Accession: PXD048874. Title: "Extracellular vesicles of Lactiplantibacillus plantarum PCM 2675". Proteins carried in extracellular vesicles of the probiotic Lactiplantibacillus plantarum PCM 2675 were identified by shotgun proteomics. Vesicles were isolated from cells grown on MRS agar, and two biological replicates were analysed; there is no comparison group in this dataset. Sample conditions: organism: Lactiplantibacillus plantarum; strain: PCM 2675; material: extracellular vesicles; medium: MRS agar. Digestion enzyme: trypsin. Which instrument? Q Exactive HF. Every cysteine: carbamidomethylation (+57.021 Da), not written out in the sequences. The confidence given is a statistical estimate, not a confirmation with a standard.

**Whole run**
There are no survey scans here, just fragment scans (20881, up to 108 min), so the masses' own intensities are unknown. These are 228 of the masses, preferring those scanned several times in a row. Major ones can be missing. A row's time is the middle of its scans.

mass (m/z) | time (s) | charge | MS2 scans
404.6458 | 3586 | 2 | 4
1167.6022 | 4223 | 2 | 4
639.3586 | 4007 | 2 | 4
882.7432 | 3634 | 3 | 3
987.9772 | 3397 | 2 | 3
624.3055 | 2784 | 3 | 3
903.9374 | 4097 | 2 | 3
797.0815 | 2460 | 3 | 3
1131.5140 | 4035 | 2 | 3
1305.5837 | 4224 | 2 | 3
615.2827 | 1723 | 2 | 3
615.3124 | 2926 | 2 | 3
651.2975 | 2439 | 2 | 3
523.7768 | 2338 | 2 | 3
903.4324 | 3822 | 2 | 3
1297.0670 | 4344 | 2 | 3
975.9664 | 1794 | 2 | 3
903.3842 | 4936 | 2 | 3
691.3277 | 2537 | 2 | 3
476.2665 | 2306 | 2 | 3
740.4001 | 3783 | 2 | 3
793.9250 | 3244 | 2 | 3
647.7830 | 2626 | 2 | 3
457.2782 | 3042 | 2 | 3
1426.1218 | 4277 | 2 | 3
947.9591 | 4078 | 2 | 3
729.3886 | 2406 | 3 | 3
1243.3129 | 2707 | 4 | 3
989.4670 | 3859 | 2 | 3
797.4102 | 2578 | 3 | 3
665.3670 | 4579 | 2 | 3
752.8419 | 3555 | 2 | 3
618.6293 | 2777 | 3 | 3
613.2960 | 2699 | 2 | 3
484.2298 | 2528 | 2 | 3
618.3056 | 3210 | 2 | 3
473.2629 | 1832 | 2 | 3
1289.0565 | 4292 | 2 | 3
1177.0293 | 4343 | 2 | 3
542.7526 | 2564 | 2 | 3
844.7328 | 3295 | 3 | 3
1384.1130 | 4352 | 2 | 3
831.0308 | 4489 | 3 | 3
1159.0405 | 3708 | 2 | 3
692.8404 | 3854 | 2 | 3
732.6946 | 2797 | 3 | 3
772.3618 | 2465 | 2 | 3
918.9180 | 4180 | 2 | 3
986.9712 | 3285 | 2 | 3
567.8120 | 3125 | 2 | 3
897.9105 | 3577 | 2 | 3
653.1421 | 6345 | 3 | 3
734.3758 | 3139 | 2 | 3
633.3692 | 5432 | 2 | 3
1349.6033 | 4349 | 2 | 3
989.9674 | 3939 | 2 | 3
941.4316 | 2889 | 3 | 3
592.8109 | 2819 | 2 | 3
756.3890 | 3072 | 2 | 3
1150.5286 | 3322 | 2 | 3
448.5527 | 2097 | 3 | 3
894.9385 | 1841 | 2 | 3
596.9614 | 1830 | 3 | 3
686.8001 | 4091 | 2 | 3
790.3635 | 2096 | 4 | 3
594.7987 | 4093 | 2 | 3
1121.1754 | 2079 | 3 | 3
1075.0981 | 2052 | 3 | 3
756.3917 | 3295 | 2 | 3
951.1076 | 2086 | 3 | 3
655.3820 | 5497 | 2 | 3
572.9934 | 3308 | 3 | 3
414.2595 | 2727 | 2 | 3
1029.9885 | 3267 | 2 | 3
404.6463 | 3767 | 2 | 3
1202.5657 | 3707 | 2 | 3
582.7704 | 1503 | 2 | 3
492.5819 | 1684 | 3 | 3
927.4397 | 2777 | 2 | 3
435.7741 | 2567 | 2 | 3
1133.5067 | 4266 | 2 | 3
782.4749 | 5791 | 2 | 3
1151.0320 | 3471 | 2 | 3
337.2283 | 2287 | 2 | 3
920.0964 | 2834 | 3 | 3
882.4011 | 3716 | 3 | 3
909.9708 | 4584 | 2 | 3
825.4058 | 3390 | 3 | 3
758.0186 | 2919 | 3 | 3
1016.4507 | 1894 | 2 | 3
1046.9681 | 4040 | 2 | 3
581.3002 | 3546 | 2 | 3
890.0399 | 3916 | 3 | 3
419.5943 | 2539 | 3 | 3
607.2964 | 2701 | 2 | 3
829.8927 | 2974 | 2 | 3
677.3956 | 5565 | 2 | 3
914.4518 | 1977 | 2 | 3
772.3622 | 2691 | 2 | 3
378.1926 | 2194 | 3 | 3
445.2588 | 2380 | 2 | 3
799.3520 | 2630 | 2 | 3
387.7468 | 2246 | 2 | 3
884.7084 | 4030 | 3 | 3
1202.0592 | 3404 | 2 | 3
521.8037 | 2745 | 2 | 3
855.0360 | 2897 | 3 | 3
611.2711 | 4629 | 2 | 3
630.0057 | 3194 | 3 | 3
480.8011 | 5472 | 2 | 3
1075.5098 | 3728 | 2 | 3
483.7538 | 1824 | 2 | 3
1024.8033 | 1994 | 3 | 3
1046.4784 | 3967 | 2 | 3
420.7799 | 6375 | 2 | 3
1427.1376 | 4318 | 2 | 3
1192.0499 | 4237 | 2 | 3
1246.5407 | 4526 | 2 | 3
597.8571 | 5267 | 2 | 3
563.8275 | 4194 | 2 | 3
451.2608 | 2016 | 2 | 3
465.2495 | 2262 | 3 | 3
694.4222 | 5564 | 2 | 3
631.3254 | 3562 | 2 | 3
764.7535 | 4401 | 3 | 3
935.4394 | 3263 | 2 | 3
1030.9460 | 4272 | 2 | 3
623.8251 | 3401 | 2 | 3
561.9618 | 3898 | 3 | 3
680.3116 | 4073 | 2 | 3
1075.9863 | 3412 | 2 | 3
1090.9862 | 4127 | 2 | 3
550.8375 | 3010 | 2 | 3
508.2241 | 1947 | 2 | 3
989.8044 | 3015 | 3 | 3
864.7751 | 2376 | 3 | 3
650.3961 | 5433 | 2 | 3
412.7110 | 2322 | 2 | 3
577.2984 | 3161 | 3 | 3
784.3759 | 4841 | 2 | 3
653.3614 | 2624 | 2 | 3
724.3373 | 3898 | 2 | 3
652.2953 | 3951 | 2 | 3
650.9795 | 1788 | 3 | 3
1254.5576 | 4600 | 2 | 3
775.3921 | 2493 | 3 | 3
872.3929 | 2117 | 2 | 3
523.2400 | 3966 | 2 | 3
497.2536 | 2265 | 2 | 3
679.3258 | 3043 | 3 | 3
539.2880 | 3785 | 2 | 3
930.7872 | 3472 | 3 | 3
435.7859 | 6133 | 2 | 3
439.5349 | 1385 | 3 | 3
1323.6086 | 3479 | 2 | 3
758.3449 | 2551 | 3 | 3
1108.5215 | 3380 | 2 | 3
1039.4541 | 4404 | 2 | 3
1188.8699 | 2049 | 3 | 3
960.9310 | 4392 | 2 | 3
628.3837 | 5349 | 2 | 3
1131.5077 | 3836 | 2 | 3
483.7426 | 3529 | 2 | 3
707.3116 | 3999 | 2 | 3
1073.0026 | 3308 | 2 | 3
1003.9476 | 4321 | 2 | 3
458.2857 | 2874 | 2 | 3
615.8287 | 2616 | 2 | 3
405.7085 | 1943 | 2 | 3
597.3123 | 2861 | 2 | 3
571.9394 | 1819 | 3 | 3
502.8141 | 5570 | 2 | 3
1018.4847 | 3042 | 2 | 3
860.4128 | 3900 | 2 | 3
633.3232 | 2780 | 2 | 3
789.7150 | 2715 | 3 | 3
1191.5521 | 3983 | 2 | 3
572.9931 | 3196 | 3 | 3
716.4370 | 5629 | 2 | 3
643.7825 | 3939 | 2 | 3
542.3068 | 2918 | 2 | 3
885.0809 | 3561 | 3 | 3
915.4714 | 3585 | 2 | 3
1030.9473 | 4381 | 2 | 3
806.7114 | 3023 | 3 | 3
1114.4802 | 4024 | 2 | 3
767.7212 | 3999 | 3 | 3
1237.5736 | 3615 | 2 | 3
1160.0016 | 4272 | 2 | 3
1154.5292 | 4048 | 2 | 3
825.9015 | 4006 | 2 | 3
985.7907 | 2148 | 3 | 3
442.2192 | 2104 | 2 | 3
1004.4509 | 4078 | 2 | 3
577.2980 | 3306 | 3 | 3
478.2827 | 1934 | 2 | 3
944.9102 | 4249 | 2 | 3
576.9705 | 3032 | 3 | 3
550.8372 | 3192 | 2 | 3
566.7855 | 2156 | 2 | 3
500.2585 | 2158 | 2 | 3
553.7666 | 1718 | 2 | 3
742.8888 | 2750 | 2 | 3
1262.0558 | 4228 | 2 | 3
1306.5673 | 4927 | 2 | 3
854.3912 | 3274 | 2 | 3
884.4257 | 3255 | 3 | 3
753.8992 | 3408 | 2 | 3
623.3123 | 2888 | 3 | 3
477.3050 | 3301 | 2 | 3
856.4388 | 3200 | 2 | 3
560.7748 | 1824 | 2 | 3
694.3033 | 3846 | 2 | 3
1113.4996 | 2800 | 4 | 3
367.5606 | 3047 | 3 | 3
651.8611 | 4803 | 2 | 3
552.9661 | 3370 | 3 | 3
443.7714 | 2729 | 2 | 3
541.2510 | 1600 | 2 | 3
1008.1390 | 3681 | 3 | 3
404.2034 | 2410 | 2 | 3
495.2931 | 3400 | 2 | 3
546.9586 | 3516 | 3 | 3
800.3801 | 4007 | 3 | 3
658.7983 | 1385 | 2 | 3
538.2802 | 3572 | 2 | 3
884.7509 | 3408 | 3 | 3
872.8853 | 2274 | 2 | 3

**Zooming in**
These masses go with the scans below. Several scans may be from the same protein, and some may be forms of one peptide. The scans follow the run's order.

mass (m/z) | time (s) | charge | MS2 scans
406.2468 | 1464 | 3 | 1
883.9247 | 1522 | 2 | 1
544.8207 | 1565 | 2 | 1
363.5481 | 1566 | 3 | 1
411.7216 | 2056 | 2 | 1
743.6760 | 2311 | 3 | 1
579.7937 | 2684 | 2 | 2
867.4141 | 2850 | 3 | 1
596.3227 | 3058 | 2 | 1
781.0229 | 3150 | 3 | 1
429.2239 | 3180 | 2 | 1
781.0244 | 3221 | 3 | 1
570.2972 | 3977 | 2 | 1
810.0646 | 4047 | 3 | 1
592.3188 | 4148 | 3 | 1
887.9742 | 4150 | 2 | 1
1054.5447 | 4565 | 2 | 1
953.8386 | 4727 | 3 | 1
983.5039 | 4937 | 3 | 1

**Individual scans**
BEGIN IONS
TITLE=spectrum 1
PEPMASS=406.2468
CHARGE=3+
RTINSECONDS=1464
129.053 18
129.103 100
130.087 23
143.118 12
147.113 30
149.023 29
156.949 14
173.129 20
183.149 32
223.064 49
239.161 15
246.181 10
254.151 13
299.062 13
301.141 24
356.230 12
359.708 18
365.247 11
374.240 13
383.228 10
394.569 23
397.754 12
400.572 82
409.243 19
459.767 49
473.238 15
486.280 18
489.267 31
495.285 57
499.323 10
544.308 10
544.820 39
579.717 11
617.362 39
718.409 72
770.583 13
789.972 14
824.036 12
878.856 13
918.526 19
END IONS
Peak identities: {"129.103": "y1-H2O", "130.087": "y1-NH3", "147.113": "y1", "246.181": "y2", "356.230": "y3-H2O", "359.708": "y6²⁺", "374.240": "y3", "383.228": "b4-NH3", "400.572": "parent-NH3³⁺", "409.243": "y7²⁺", "459.767": "y8²⁺", "473.238": "int. TKDQ", "486.280": "b9²⁺", "489.267": "y4", "495.285": "y9²⁺", "499.323": "b5", "544.820": "y10²⁺", "617.362": "y5", "718.409": "y6", "918.526": "y8"}
What it could be: {"KVATVTKDQVK": "confident, 99%"}

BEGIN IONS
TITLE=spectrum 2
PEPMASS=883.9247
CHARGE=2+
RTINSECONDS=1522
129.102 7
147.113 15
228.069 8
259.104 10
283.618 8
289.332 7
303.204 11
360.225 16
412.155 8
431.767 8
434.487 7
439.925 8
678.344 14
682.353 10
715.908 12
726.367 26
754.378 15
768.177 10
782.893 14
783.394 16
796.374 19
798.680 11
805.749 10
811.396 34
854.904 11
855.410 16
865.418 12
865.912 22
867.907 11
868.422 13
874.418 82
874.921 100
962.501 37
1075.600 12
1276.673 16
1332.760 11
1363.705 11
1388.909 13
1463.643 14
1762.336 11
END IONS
Peak identities: no ion series assigned
What it could be: unknown

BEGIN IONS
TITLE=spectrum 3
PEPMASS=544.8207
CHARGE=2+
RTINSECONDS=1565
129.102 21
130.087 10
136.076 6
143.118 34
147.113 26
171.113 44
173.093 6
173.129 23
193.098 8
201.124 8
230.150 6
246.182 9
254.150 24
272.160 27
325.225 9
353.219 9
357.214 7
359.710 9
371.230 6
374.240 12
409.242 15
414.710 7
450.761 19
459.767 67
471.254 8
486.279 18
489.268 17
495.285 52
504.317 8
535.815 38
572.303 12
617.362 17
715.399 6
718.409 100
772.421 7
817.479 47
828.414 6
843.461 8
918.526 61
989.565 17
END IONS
Compared with scan 1, this peptide measures about 128.09 Da lighter. The peaks in common include scan 1's y4, y5, y6, y6²⁺, y7²⁺, y8, y8²⁺ and y9²⁺. Moved by the same mass: scan 1's b5 to 371.230 (b4 here).
Peak identities: {"129.102": "y1-H2O", "130.087": "y1-NH3", "143.118": "a2", "147.113": "y1", "171.113": "b2", "173.093": "int. AT", "173.129": "int. TV-CO", "201.124": "int. TV", "230.150": "int. TK", "246.182": "y2", "254.150": "b3-H2O", "272.160": "b3", "353.219": "b4-H2O", "357.214": "y3-NH3", "359.710": "y6²⁺", "371.230": "b4", "374.240": "y3", "409.242": "y7²⁺", "450.761": "y8-H2O²⁺", "459.767": "y8²⁺", "471.254": "y4-H2O", "486.279": "y9-H2O²⁺", "489.268": "y4", "495.285": "y9²⁺", "535.815": "parent-H2O²⁺", "617.362": "y5", "715.399": "b7", "718.409": "y6", "817.479": "y7", "843.461": "b8", "918.526": "y8", "989.565": "y9"}
What it could be: {"VATVTKDQVK": "confident, 99%"}

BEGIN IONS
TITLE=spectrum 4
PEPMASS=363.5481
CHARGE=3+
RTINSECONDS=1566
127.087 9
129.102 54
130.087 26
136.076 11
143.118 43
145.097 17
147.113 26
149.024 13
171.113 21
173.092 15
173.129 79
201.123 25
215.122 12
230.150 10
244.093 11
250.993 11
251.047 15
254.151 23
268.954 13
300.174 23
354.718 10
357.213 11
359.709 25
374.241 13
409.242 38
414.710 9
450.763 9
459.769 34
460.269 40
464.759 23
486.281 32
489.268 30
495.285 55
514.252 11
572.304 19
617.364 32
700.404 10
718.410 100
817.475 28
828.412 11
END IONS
Same neutral mass as scan 3, at another charge and at about the same time. Recurring here: that scan's y4, y5, y6, y6²⁺, y7, y7²⁺, y8²⁺ and y9²⁺.
Peak identities: {"129.102": "y1-H2O", "130.087": "y1-NH3", "143.118": "a2", "145.097": "int. AT-CO", "147.113": "y1", "171.113": "b2", "173.092": "int. AT", "173.129": "int. TV-CO", "201.123": "int. TV", "230.150": "int. TK", "244.093": "int. DQ", "254.151": "b3-H2O", "357.213": "y3-NH3", "359.709": "y6²⁺", "374.241": "y3", "409.242": "y7²⁺", "450.763": "y8-H2O²⁺", "459.769": "y8²⁺", "460.269": "y8²⁺ iso1", "486.281": "y9-H2O²⁺", "489.268": "y4", "495.285": "y9²⁺", "617.364": "y5", "700.404": "y6-H2O", "718.410": "y6", "817.475": "y7"}
What it could be: {"VATVTKDQVK": "confident, 99%"}

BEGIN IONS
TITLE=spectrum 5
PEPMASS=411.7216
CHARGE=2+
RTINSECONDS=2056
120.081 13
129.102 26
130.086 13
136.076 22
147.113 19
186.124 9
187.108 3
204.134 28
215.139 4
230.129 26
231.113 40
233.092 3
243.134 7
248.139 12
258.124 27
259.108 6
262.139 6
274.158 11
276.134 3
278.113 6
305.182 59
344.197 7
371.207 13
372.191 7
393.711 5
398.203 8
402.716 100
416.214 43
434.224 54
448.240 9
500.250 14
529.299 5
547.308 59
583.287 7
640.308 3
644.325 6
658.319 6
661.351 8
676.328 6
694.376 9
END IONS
Peak identities: {"120.081": "immonium F", "129.102": "y1-H2O", "130.086": "y1-NH3", "147.113": "y1", "186.124": "y2-H2O", "187.108": "y2-NH3", "204.134": "y2", "215.139": "int. IE-CO", "243.134": "int. IE", "248.139": "a2", "258.124": "b2-H2O", "259.108": "b2-NH3", "274.158": "y5²⁺", "276.134": "b2", "305.182": "y3", "371.207": "b3-H2O", "372.191": "b3-NH3", "402.716": "parent-H2O²⁺", "416.214": "y4-H2O", "434.224": "y4", "500.250": "b4-H2O", "529.299": "y5-H2O", "547.308": "y5", "658.319": "b6-H2O", "676.328": "b6", "694.376": "y6"}
What it could be: {"QFIETGK": "confident, 99%"}

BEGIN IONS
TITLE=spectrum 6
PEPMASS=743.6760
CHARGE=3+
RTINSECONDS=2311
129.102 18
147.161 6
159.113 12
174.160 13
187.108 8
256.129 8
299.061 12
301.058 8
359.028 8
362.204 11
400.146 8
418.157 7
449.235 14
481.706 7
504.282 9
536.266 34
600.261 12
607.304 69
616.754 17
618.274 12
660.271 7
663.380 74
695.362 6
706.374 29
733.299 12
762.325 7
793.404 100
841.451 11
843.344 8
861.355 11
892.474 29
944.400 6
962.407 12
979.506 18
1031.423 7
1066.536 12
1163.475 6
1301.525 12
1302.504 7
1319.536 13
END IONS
Peak identities: {"129.102": "y1-H2O", "159.113": "int. SV-CO", "187.108": "int. SV", "362.204": "y3", "400.146": "b5-H2O", "418.157": "b5", "449.235": "y4", "536.266": "y5", "600.261": "b7-H2O", "607.304": "y6", "618.274": "b7", "706.374": "y7", "733.299": "b8", "793.404": "y8", "843.344": "b9-H2O", "861.355": "b9", "892.474": "y9", "944.400": "b10-H2O", "962.407": "b10", "979.506": "y10", "1031.423": "b11-H2O", "1066.536": "y11", "1163.475": "b12", "1319.536": "b14-H2O"}
What it could be: {"TGSGDSLDQTSNSSVSVASSSQK": "confident, 99%"}

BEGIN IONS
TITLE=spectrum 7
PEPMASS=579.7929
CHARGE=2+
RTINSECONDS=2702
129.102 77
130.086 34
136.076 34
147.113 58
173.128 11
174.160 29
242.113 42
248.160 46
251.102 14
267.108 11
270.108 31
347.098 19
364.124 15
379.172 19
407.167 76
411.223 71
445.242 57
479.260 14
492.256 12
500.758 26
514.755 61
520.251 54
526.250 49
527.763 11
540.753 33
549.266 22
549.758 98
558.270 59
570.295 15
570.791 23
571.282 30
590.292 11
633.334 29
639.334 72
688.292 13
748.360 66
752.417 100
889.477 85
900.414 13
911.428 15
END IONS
Peak identities: no ion series assigned
What it could be: unidentified

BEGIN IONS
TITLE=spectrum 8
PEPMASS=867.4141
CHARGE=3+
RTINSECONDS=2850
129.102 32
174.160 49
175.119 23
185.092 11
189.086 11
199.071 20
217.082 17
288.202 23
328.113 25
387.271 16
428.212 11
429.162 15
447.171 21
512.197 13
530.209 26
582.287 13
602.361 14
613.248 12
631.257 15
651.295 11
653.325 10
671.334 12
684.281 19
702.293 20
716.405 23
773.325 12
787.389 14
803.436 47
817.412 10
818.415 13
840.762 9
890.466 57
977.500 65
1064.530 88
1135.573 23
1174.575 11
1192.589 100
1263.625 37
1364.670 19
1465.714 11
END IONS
Peak identities: {"175.119": "y1", "189.086": "a2", "199.071": "b2-H2O", "217.082": "b2", "288.202": "y2", "328.113": "b3-H2O", "387.271": "y3", "429.162": "b4-H2O", "447.171": "b4", "530.209": "b5-H2O", "602.361": "y5", "631.257": "b6-H2O", "702.293": "b7-H2O", "716.405": "y6", "773.325": "b8-H2O", "803.436": "y7", "890.466": "y8", "977.500": "y9", "1064.530": "y10", "1135.573": "y11", "1174.575": "y12-H2O", "1192.589": "y12", "1263.625": "y13", "1364.670": "y14", "1465.714": "y15"}
What it could be: {"DTETTTAATAATTTAGASSSSNSQVLR": "confident, 99%"}

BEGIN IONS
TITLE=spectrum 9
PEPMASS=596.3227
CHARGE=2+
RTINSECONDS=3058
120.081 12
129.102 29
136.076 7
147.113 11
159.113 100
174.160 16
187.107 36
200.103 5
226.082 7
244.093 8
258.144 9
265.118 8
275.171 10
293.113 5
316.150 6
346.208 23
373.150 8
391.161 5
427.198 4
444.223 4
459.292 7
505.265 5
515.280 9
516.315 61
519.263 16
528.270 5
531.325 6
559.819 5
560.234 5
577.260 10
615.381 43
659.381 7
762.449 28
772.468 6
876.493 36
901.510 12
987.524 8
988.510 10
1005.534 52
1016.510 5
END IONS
Peak identities: {"120.081": "immonium F", "129.102": "y1-H2O", "147.113": "y1", "159.113": "a2", "187.107": "b2", "200.103": "int. AQ", "226.082": "int. EN-H2O", "244.093": "int. EN", "258.144": "y2-NH3", "275.171": "y2", "316.150": "b3", "346.208": "y3", "373.150": "int. ENF-H2O", "391.161": "int. ENF", "459.292": "y4", "516.315": "y5", "560.234": "b5-NH3", "577.260": "b5", "615.381": "y6", "762.449": "y7", "876.493": "y8", "987.524": "y9-H2O", "988.510": "y9-NH3", "1005.534": "y9"}
What it could be: {"SVENFVGLAQK": "confident, 99%"}
Another precursor seems to contribute: YEELQVTVGR [z=2] - b2 293.113, y5 531.325, y6 659.381, y7 772.468, y8 901.510

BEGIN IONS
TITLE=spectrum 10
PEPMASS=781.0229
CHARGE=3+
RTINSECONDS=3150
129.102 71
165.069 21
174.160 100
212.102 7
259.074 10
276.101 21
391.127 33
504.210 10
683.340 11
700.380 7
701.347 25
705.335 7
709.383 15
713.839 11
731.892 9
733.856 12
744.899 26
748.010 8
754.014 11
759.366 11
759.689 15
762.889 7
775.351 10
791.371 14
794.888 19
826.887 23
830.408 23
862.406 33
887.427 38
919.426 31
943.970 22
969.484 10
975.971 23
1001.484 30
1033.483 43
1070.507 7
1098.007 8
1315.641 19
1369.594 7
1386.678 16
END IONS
Peak identities: {"212.102": "b2-CH4SO", "259.074": "b2-NH3", "276.101": "b2", "391.127": "b3", "504.210": "b4", "733.856": "y13²⁺", "759.689": "parent-CH4SO³⁺", "775.351": "parent-NH3³⁺", "791.371": "y14²⁺", "826.887": "y15²⁺", "862.406": "y16²⁺", "919.426": "y17²⁺", "975.971": "y18²⁺", "1033.483": "y19²⁺"}
What it could be: {"M[Oxidation]QDLNAADVEAAMRM[Dioxidation]IEGTAR": "unlikely, 20%", "M[Oxidation]QDLNAADVEAAM[Dioxidation]RMIEGTAR": "unlikely, 15%", "something else": "likely, 65%"}
Same sequence; the site is what is uncertain.

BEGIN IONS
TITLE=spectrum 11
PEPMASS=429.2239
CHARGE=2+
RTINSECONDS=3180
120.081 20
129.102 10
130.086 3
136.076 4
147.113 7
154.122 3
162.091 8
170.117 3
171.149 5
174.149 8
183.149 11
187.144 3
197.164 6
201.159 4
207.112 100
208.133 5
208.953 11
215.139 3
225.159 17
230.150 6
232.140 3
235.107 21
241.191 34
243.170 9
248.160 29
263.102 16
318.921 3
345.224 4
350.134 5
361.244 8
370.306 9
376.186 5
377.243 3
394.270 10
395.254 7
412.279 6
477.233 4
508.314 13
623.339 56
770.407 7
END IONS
Peak identities: {"120.081": "immonium F", "129.102": "y1-H2O", "130.086": "y1-NH3", "147.113": "y1", "187.144": "int. IT-CO", "207.112": "a2", "215.139": "int. IT", "230.150": "y2-H2O", "235.107": "b2", "248.160": "y2", "263.102": "int. FD", "350.134": "b3", "361.244": "y3", "376.186": "int. DFI", "477.233": "int. DFIT", "508.314": "y4", "623.339": "y5", "770.407": "y6"}
What it could be: {"SFDFITK": "confident, 99%"}

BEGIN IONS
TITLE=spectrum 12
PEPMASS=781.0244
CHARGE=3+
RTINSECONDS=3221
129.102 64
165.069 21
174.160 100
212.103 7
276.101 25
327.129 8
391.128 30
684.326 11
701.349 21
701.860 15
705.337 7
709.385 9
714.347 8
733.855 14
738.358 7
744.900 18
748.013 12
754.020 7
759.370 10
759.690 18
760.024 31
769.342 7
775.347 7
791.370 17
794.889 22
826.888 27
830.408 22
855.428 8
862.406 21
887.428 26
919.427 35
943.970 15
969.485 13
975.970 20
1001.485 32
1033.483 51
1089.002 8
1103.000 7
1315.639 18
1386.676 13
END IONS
Peak identities: {"212.103": "b2-CH4SO", "276.101": "b2", "327.129": "b3-CH4SO", "391.128": "b3", "684.326": "y12²⁺", "733.855": "y13²⁺", "759.690": "parent-CH4SO³⁺", "760.024": "parent-CH4SO³⁺ iso1", "775.347": "parent-NH3³⁺", "791.370": "y14²⁺", "826.888": "y15²⁺", "862.406": "y16²⁺", "919.427": "y17²⁺", "975.970": "y18²⁺", "1033.483": "y19²⁺", "1089.002": "y20-NH3²⁺"}
What it could be: {"M[Oxidation]QDLNAADVEAAMRM[Dioxidation]IEGTAR": "unlikely, 20%", "M[Oxidation]QDLNAADVEAAM[Dioxidation]RMIEGTAR": "unlikely, 15%", "something else": "likely, 65%"}
Same sequence; the site is what is uncertain.

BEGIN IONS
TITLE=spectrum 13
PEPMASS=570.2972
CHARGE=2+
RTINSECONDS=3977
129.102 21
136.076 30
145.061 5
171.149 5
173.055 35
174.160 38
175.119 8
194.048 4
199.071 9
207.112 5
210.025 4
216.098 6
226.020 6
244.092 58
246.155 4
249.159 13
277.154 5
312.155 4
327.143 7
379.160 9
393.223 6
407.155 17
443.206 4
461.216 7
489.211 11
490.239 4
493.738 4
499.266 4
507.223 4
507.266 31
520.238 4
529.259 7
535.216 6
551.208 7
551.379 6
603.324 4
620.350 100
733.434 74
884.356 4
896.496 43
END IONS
Peak identities: {"136.076": "immonium Y", "145.061": "a2", "173.055": "b2", "175.119": "y1", "216.098": "a3", "244.092": "b3", "246.155": "y2", "249.159": "int. YI-CO", "277.154": "int. YI", "379.160": "a4", "393.223": "y3", "407.155": "b4", "490.239": "y4-NH3", "507.266": "y4", "520.238": "b5", "603.324": "y5-NH3", "620.350": "y5", "733.434": "y6", "896.496": "y7"}
What it could be: {"DGAYILNFAR": "confident, 99%"}

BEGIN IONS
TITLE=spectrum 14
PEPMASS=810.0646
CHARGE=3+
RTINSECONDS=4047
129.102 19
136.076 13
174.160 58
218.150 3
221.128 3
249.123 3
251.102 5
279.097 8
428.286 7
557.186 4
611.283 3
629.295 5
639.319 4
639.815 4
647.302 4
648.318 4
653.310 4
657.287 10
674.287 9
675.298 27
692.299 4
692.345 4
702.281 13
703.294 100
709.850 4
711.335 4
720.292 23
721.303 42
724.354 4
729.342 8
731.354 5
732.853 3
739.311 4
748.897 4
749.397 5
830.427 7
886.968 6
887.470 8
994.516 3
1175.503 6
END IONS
Peak identities: {"129.102": "y1-H2O", "136.076": "immonium Y", "218.150": "y2", "251.102": "a2", "279.097": "b2", "428.286": "y4", "557.186": "b4", "748.897": "y16²⁺", "749.397": "y16²⁺ iso1", "830.427": "y17²⁺", "886.968": "y18²⁺", "887.470": "y18²⁺ iso1"}
What it could be: {"YDYDVLYIGAGHATFDGAAPLAK": "probable, 90%"}

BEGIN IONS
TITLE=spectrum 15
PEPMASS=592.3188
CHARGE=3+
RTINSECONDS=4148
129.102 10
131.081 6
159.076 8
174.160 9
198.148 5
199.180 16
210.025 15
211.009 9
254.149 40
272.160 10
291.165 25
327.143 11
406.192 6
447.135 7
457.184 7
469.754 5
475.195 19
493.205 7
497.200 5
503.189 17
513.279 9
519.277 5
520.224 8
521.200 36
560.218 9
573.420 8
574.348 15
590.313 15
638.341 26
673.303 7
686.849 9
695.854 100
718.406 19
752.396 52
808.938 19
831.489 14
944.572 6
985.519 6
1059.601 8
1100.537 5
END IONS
Peak identities: {"129.102": "y1-H2O", "131.081": "a2", "159.076": "b2", "254.149": "b3-H2O", "272.160": "b3", "291.165": "y3", "406.192": "y4", "447.135": "int. DSED", "519.277": "y5", "590.313": "y6", "638.341": "y12²⁺", "686.849": "y13-H2O²⁺", "695.854": "y13²⁺", "718.406": "y7", "752.396": "y14²⁺", "808.938": "y15²⁺", "831.489": "y8", "944.572": "y9", "1059.601": "y10"}
What it could be: {"GTLIDSEDLIKALDSGK": "confident, 99%"}

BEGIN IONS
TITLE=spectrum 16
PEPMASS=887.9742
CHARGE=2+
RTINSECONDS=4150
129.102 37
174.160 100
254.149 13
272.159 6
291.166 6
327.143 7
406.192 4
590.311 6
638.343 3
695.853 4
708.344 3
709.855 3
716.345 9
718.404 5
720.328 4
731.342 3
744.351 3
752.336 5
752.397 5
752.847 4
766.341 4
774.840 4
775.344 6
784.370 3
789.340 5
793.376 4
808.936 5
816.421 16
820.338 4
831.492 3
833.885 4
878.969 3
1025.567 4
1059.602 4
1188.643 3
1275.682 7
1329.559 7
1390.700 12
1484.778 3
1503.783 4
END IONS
Same neutral mass as scan 15, at another charge and at about the same time. The peaks in common include that scan's y6, y7, y8, y10, y12²⁺, y13²⁺, y14²⁺ and y15²⁺.
Peak identities: {"129.102": "y1-H2O", "254.149": "b3-H2O", "272.159": "b3", "291.166": "y3", "406.192": "y4", "590.311": "y6", "638.343": "y12²⁺", "695.853": "y13²⁺", "716.345": "b7", "718.404": "y7", "752.397": "y14²⁺", "808.936": "y15²⁺", "831.492": "y8", "878.969": "parent-H2O²⁺", "1059.602": "y10", "1188.643": "y11", "1275.682": "y12", "1390.700": "y13", "1484.778": "b14", "1503.783": "y14"}
What it could be: {"GTLIDSEDLIKALDSGK": "confident, 99%"}

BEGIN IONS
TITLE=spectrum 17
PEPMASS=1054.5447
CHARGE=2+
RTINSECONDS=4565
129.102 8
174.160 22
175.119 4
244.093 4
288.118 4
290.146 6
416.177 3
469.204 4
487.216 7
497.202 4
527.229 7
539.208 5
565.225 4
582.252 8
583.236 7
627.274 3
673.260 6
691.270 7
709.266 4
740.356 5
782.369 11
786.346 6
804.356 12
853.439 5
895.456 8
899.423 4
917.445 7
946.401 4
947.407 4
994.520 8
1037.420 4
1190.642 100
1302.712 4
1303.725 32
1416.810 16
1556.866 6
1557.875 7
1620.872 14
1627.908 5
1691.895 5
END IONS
Peak identities: {"175.119": "y1", "244.093": "int. DQ", "288.118": "b3", "290.146": "y2", "416.177": "b4", "469.204": "b5-H2O", "487.216": "b5", "565.225": "y4-NH3", "582.252": "y4", "627.274": "b7-CH4SO", "673.260": "b7-H2O", "691.270": "b7", "740.356": "b8-CH4SO", "782.369": "y6", "786.346": "b8-H2O", "804.356": "b8", "853.439": "b9-CH4SO", "895.456": "y7", "899.423": "b9-H2O", "917.445": "b9", "994.520": "y8", "1190.642": "y10", "1303.725": "y11", "1416.810": "y12", "1556.866": "y14-CH4SO", "1557.875": "y14-CH4SO iso1", "1620.872": "y14", "1627.908": "y15-CH4SO", "1691.895": "y15"}
What it could be: {"TADQAGM[Oxidation]IIPVVITVYEDR selected as M+1": "confident, 99%"}

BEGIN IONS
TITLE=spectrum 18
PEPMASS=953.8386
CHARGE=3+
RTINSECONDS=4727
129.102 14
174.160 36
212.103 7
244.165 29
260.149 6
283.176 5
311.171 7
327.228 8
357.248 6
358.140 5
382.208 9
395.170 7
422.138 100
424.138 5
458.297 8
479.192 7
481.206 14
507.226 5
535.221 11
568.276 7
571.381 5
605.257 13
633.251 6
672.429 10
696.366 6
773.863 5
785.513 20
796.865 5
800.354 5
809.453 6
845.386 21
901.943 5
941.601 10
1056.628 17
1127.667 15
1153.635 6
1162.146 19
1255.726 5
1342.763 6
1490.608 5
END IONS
Peak identities: no ion series assigned
What it could be: no confident match

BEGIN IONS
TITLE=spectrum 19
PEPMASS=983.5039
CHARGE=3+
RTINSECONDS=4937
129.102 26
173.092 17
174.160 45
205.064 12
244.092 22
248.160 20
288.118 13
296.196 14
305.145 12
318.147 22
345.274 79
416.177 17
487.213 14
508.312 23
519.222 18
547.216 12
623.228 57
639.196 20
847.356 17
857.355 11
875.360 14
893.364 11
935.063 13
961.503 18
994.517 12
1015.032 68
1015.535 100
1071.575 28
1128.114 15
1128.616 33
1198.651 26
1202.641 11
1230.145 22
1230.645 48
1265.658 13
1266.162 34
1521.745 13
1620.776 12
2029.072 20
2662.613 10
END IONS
Peak identities: {"129.102": "y1-H2O", "173.092": "b2", "248.160": "y2", "288.118": "b3", "296.196": "int. PVV", "318.147": "int. GM[Oxidation]I", "416.177": "b4", "487.213": "b5", "508.312": "y4", "1015.032": "y17²⁺", "1015.535": "y17²⁺ iso1", "1071.575": "y18²⁺", "1128.114": "y19²⁺", "1128.616": "y19²⁺ iso1", "1230.145": "y21²⁺", "1230.645": "y21²⁺ iso1", "1265.658": "y22²⁺", "1266.162": "y22²⁺ iso1", "1620.776": "y13", "2029.072": "y17"}
What it could be: {"TADQAGM[Oxidation]IIPVVITVYEDRSFDFITK selected as M+3": "probable, 90%"}

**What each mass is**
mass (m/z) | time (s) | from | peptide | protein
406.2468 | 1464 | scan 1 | KVATVTKDQVK | rplK
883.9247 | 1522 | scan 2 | no label | -
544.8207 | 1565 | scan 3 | VATVTKDQVK | rplK
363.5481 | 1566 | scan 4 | VATVTKDQVK | rplK
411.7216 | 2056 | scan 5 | QFIETGK | ldhD (or a close relative)
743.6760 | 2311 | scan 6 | TGSGDSLDQTSNSSVSVASSSQK | Cell surface protein (A0AAW3RDJ3)
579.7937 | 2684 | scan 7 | no label | -
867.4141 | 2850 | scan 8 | DTETTTAATAATTTAGASSSSNSQVLR | Cell surface protein (A0AAW3RDJ3)
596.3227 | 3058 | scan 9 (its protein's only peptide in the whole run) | SVENFVGLAQK | ppiB (rests on one peptide)
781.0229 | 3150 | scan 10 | M[Oxidation]QDLNAADVEAAMRM[Dioxidation]IEGTAR (only a guess) | rplK, if the peptide is right
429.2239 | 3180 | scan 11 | SFDFITK | rplK
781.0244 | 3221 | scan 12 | M[Oxidation]QDLNAADVEAAMRM[Dioxidation]IEGTAR (only a guess) | rplK, if the peptide is right
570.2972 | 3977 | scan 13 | DGAYILNFAR | ldhD (or a close relative)
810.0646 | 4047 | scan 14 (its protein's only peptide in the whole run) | YDYDVLYIGAGHATFDGAAPLAK | NAD(P)/FAD-dependent oxidoreductase (A0AAW8VVH6) (rests on one peptide)
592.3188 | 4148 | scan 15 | GTLIDSEDLIKALDSGK | ldhD (or a close relative)
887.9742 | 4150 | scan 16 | GTLIDSEDLIKALDSGK | ldhD (or a close relative)
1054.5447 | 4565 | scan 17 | TADQAGM[Oxidation]IIPVVITVYEDR selected as M+1 | rplK
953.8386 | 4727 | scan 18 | no label | -
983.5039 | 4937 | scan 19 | TADQAGM[Oxidation]IIPVVITVYEDRSFDFITK selected as M+3 | rplK

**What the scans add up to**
- Scans 1, 3, 4, 11, 17 and 19: 5 peptides of Large ribosomal subunit protein uL11 (rplK, Q88YX0, Lactiplantibacillus plantarum). These scans cover residues 46-71 and 96-106 of its 141 residues. Scans 10 and 12 may belong here too.
- Scans 5, 13, 15 and 16: 3 peptides of D-lactate dehydrogenase (ldhD, Q88VJ2, Lactiplantibacillus plantarum). These scans cover residues 226-252 and 318-324 of its 332 residues. Each could also come from a close relative.
- Scans 6 and 8: 2 peptides of Cell surface protein (NAB2_2244, A0AAW3RDJ3, Lactiplantibacillus plantarum). These scans cover residues 28-54 and 127-149 of its 2636 residues.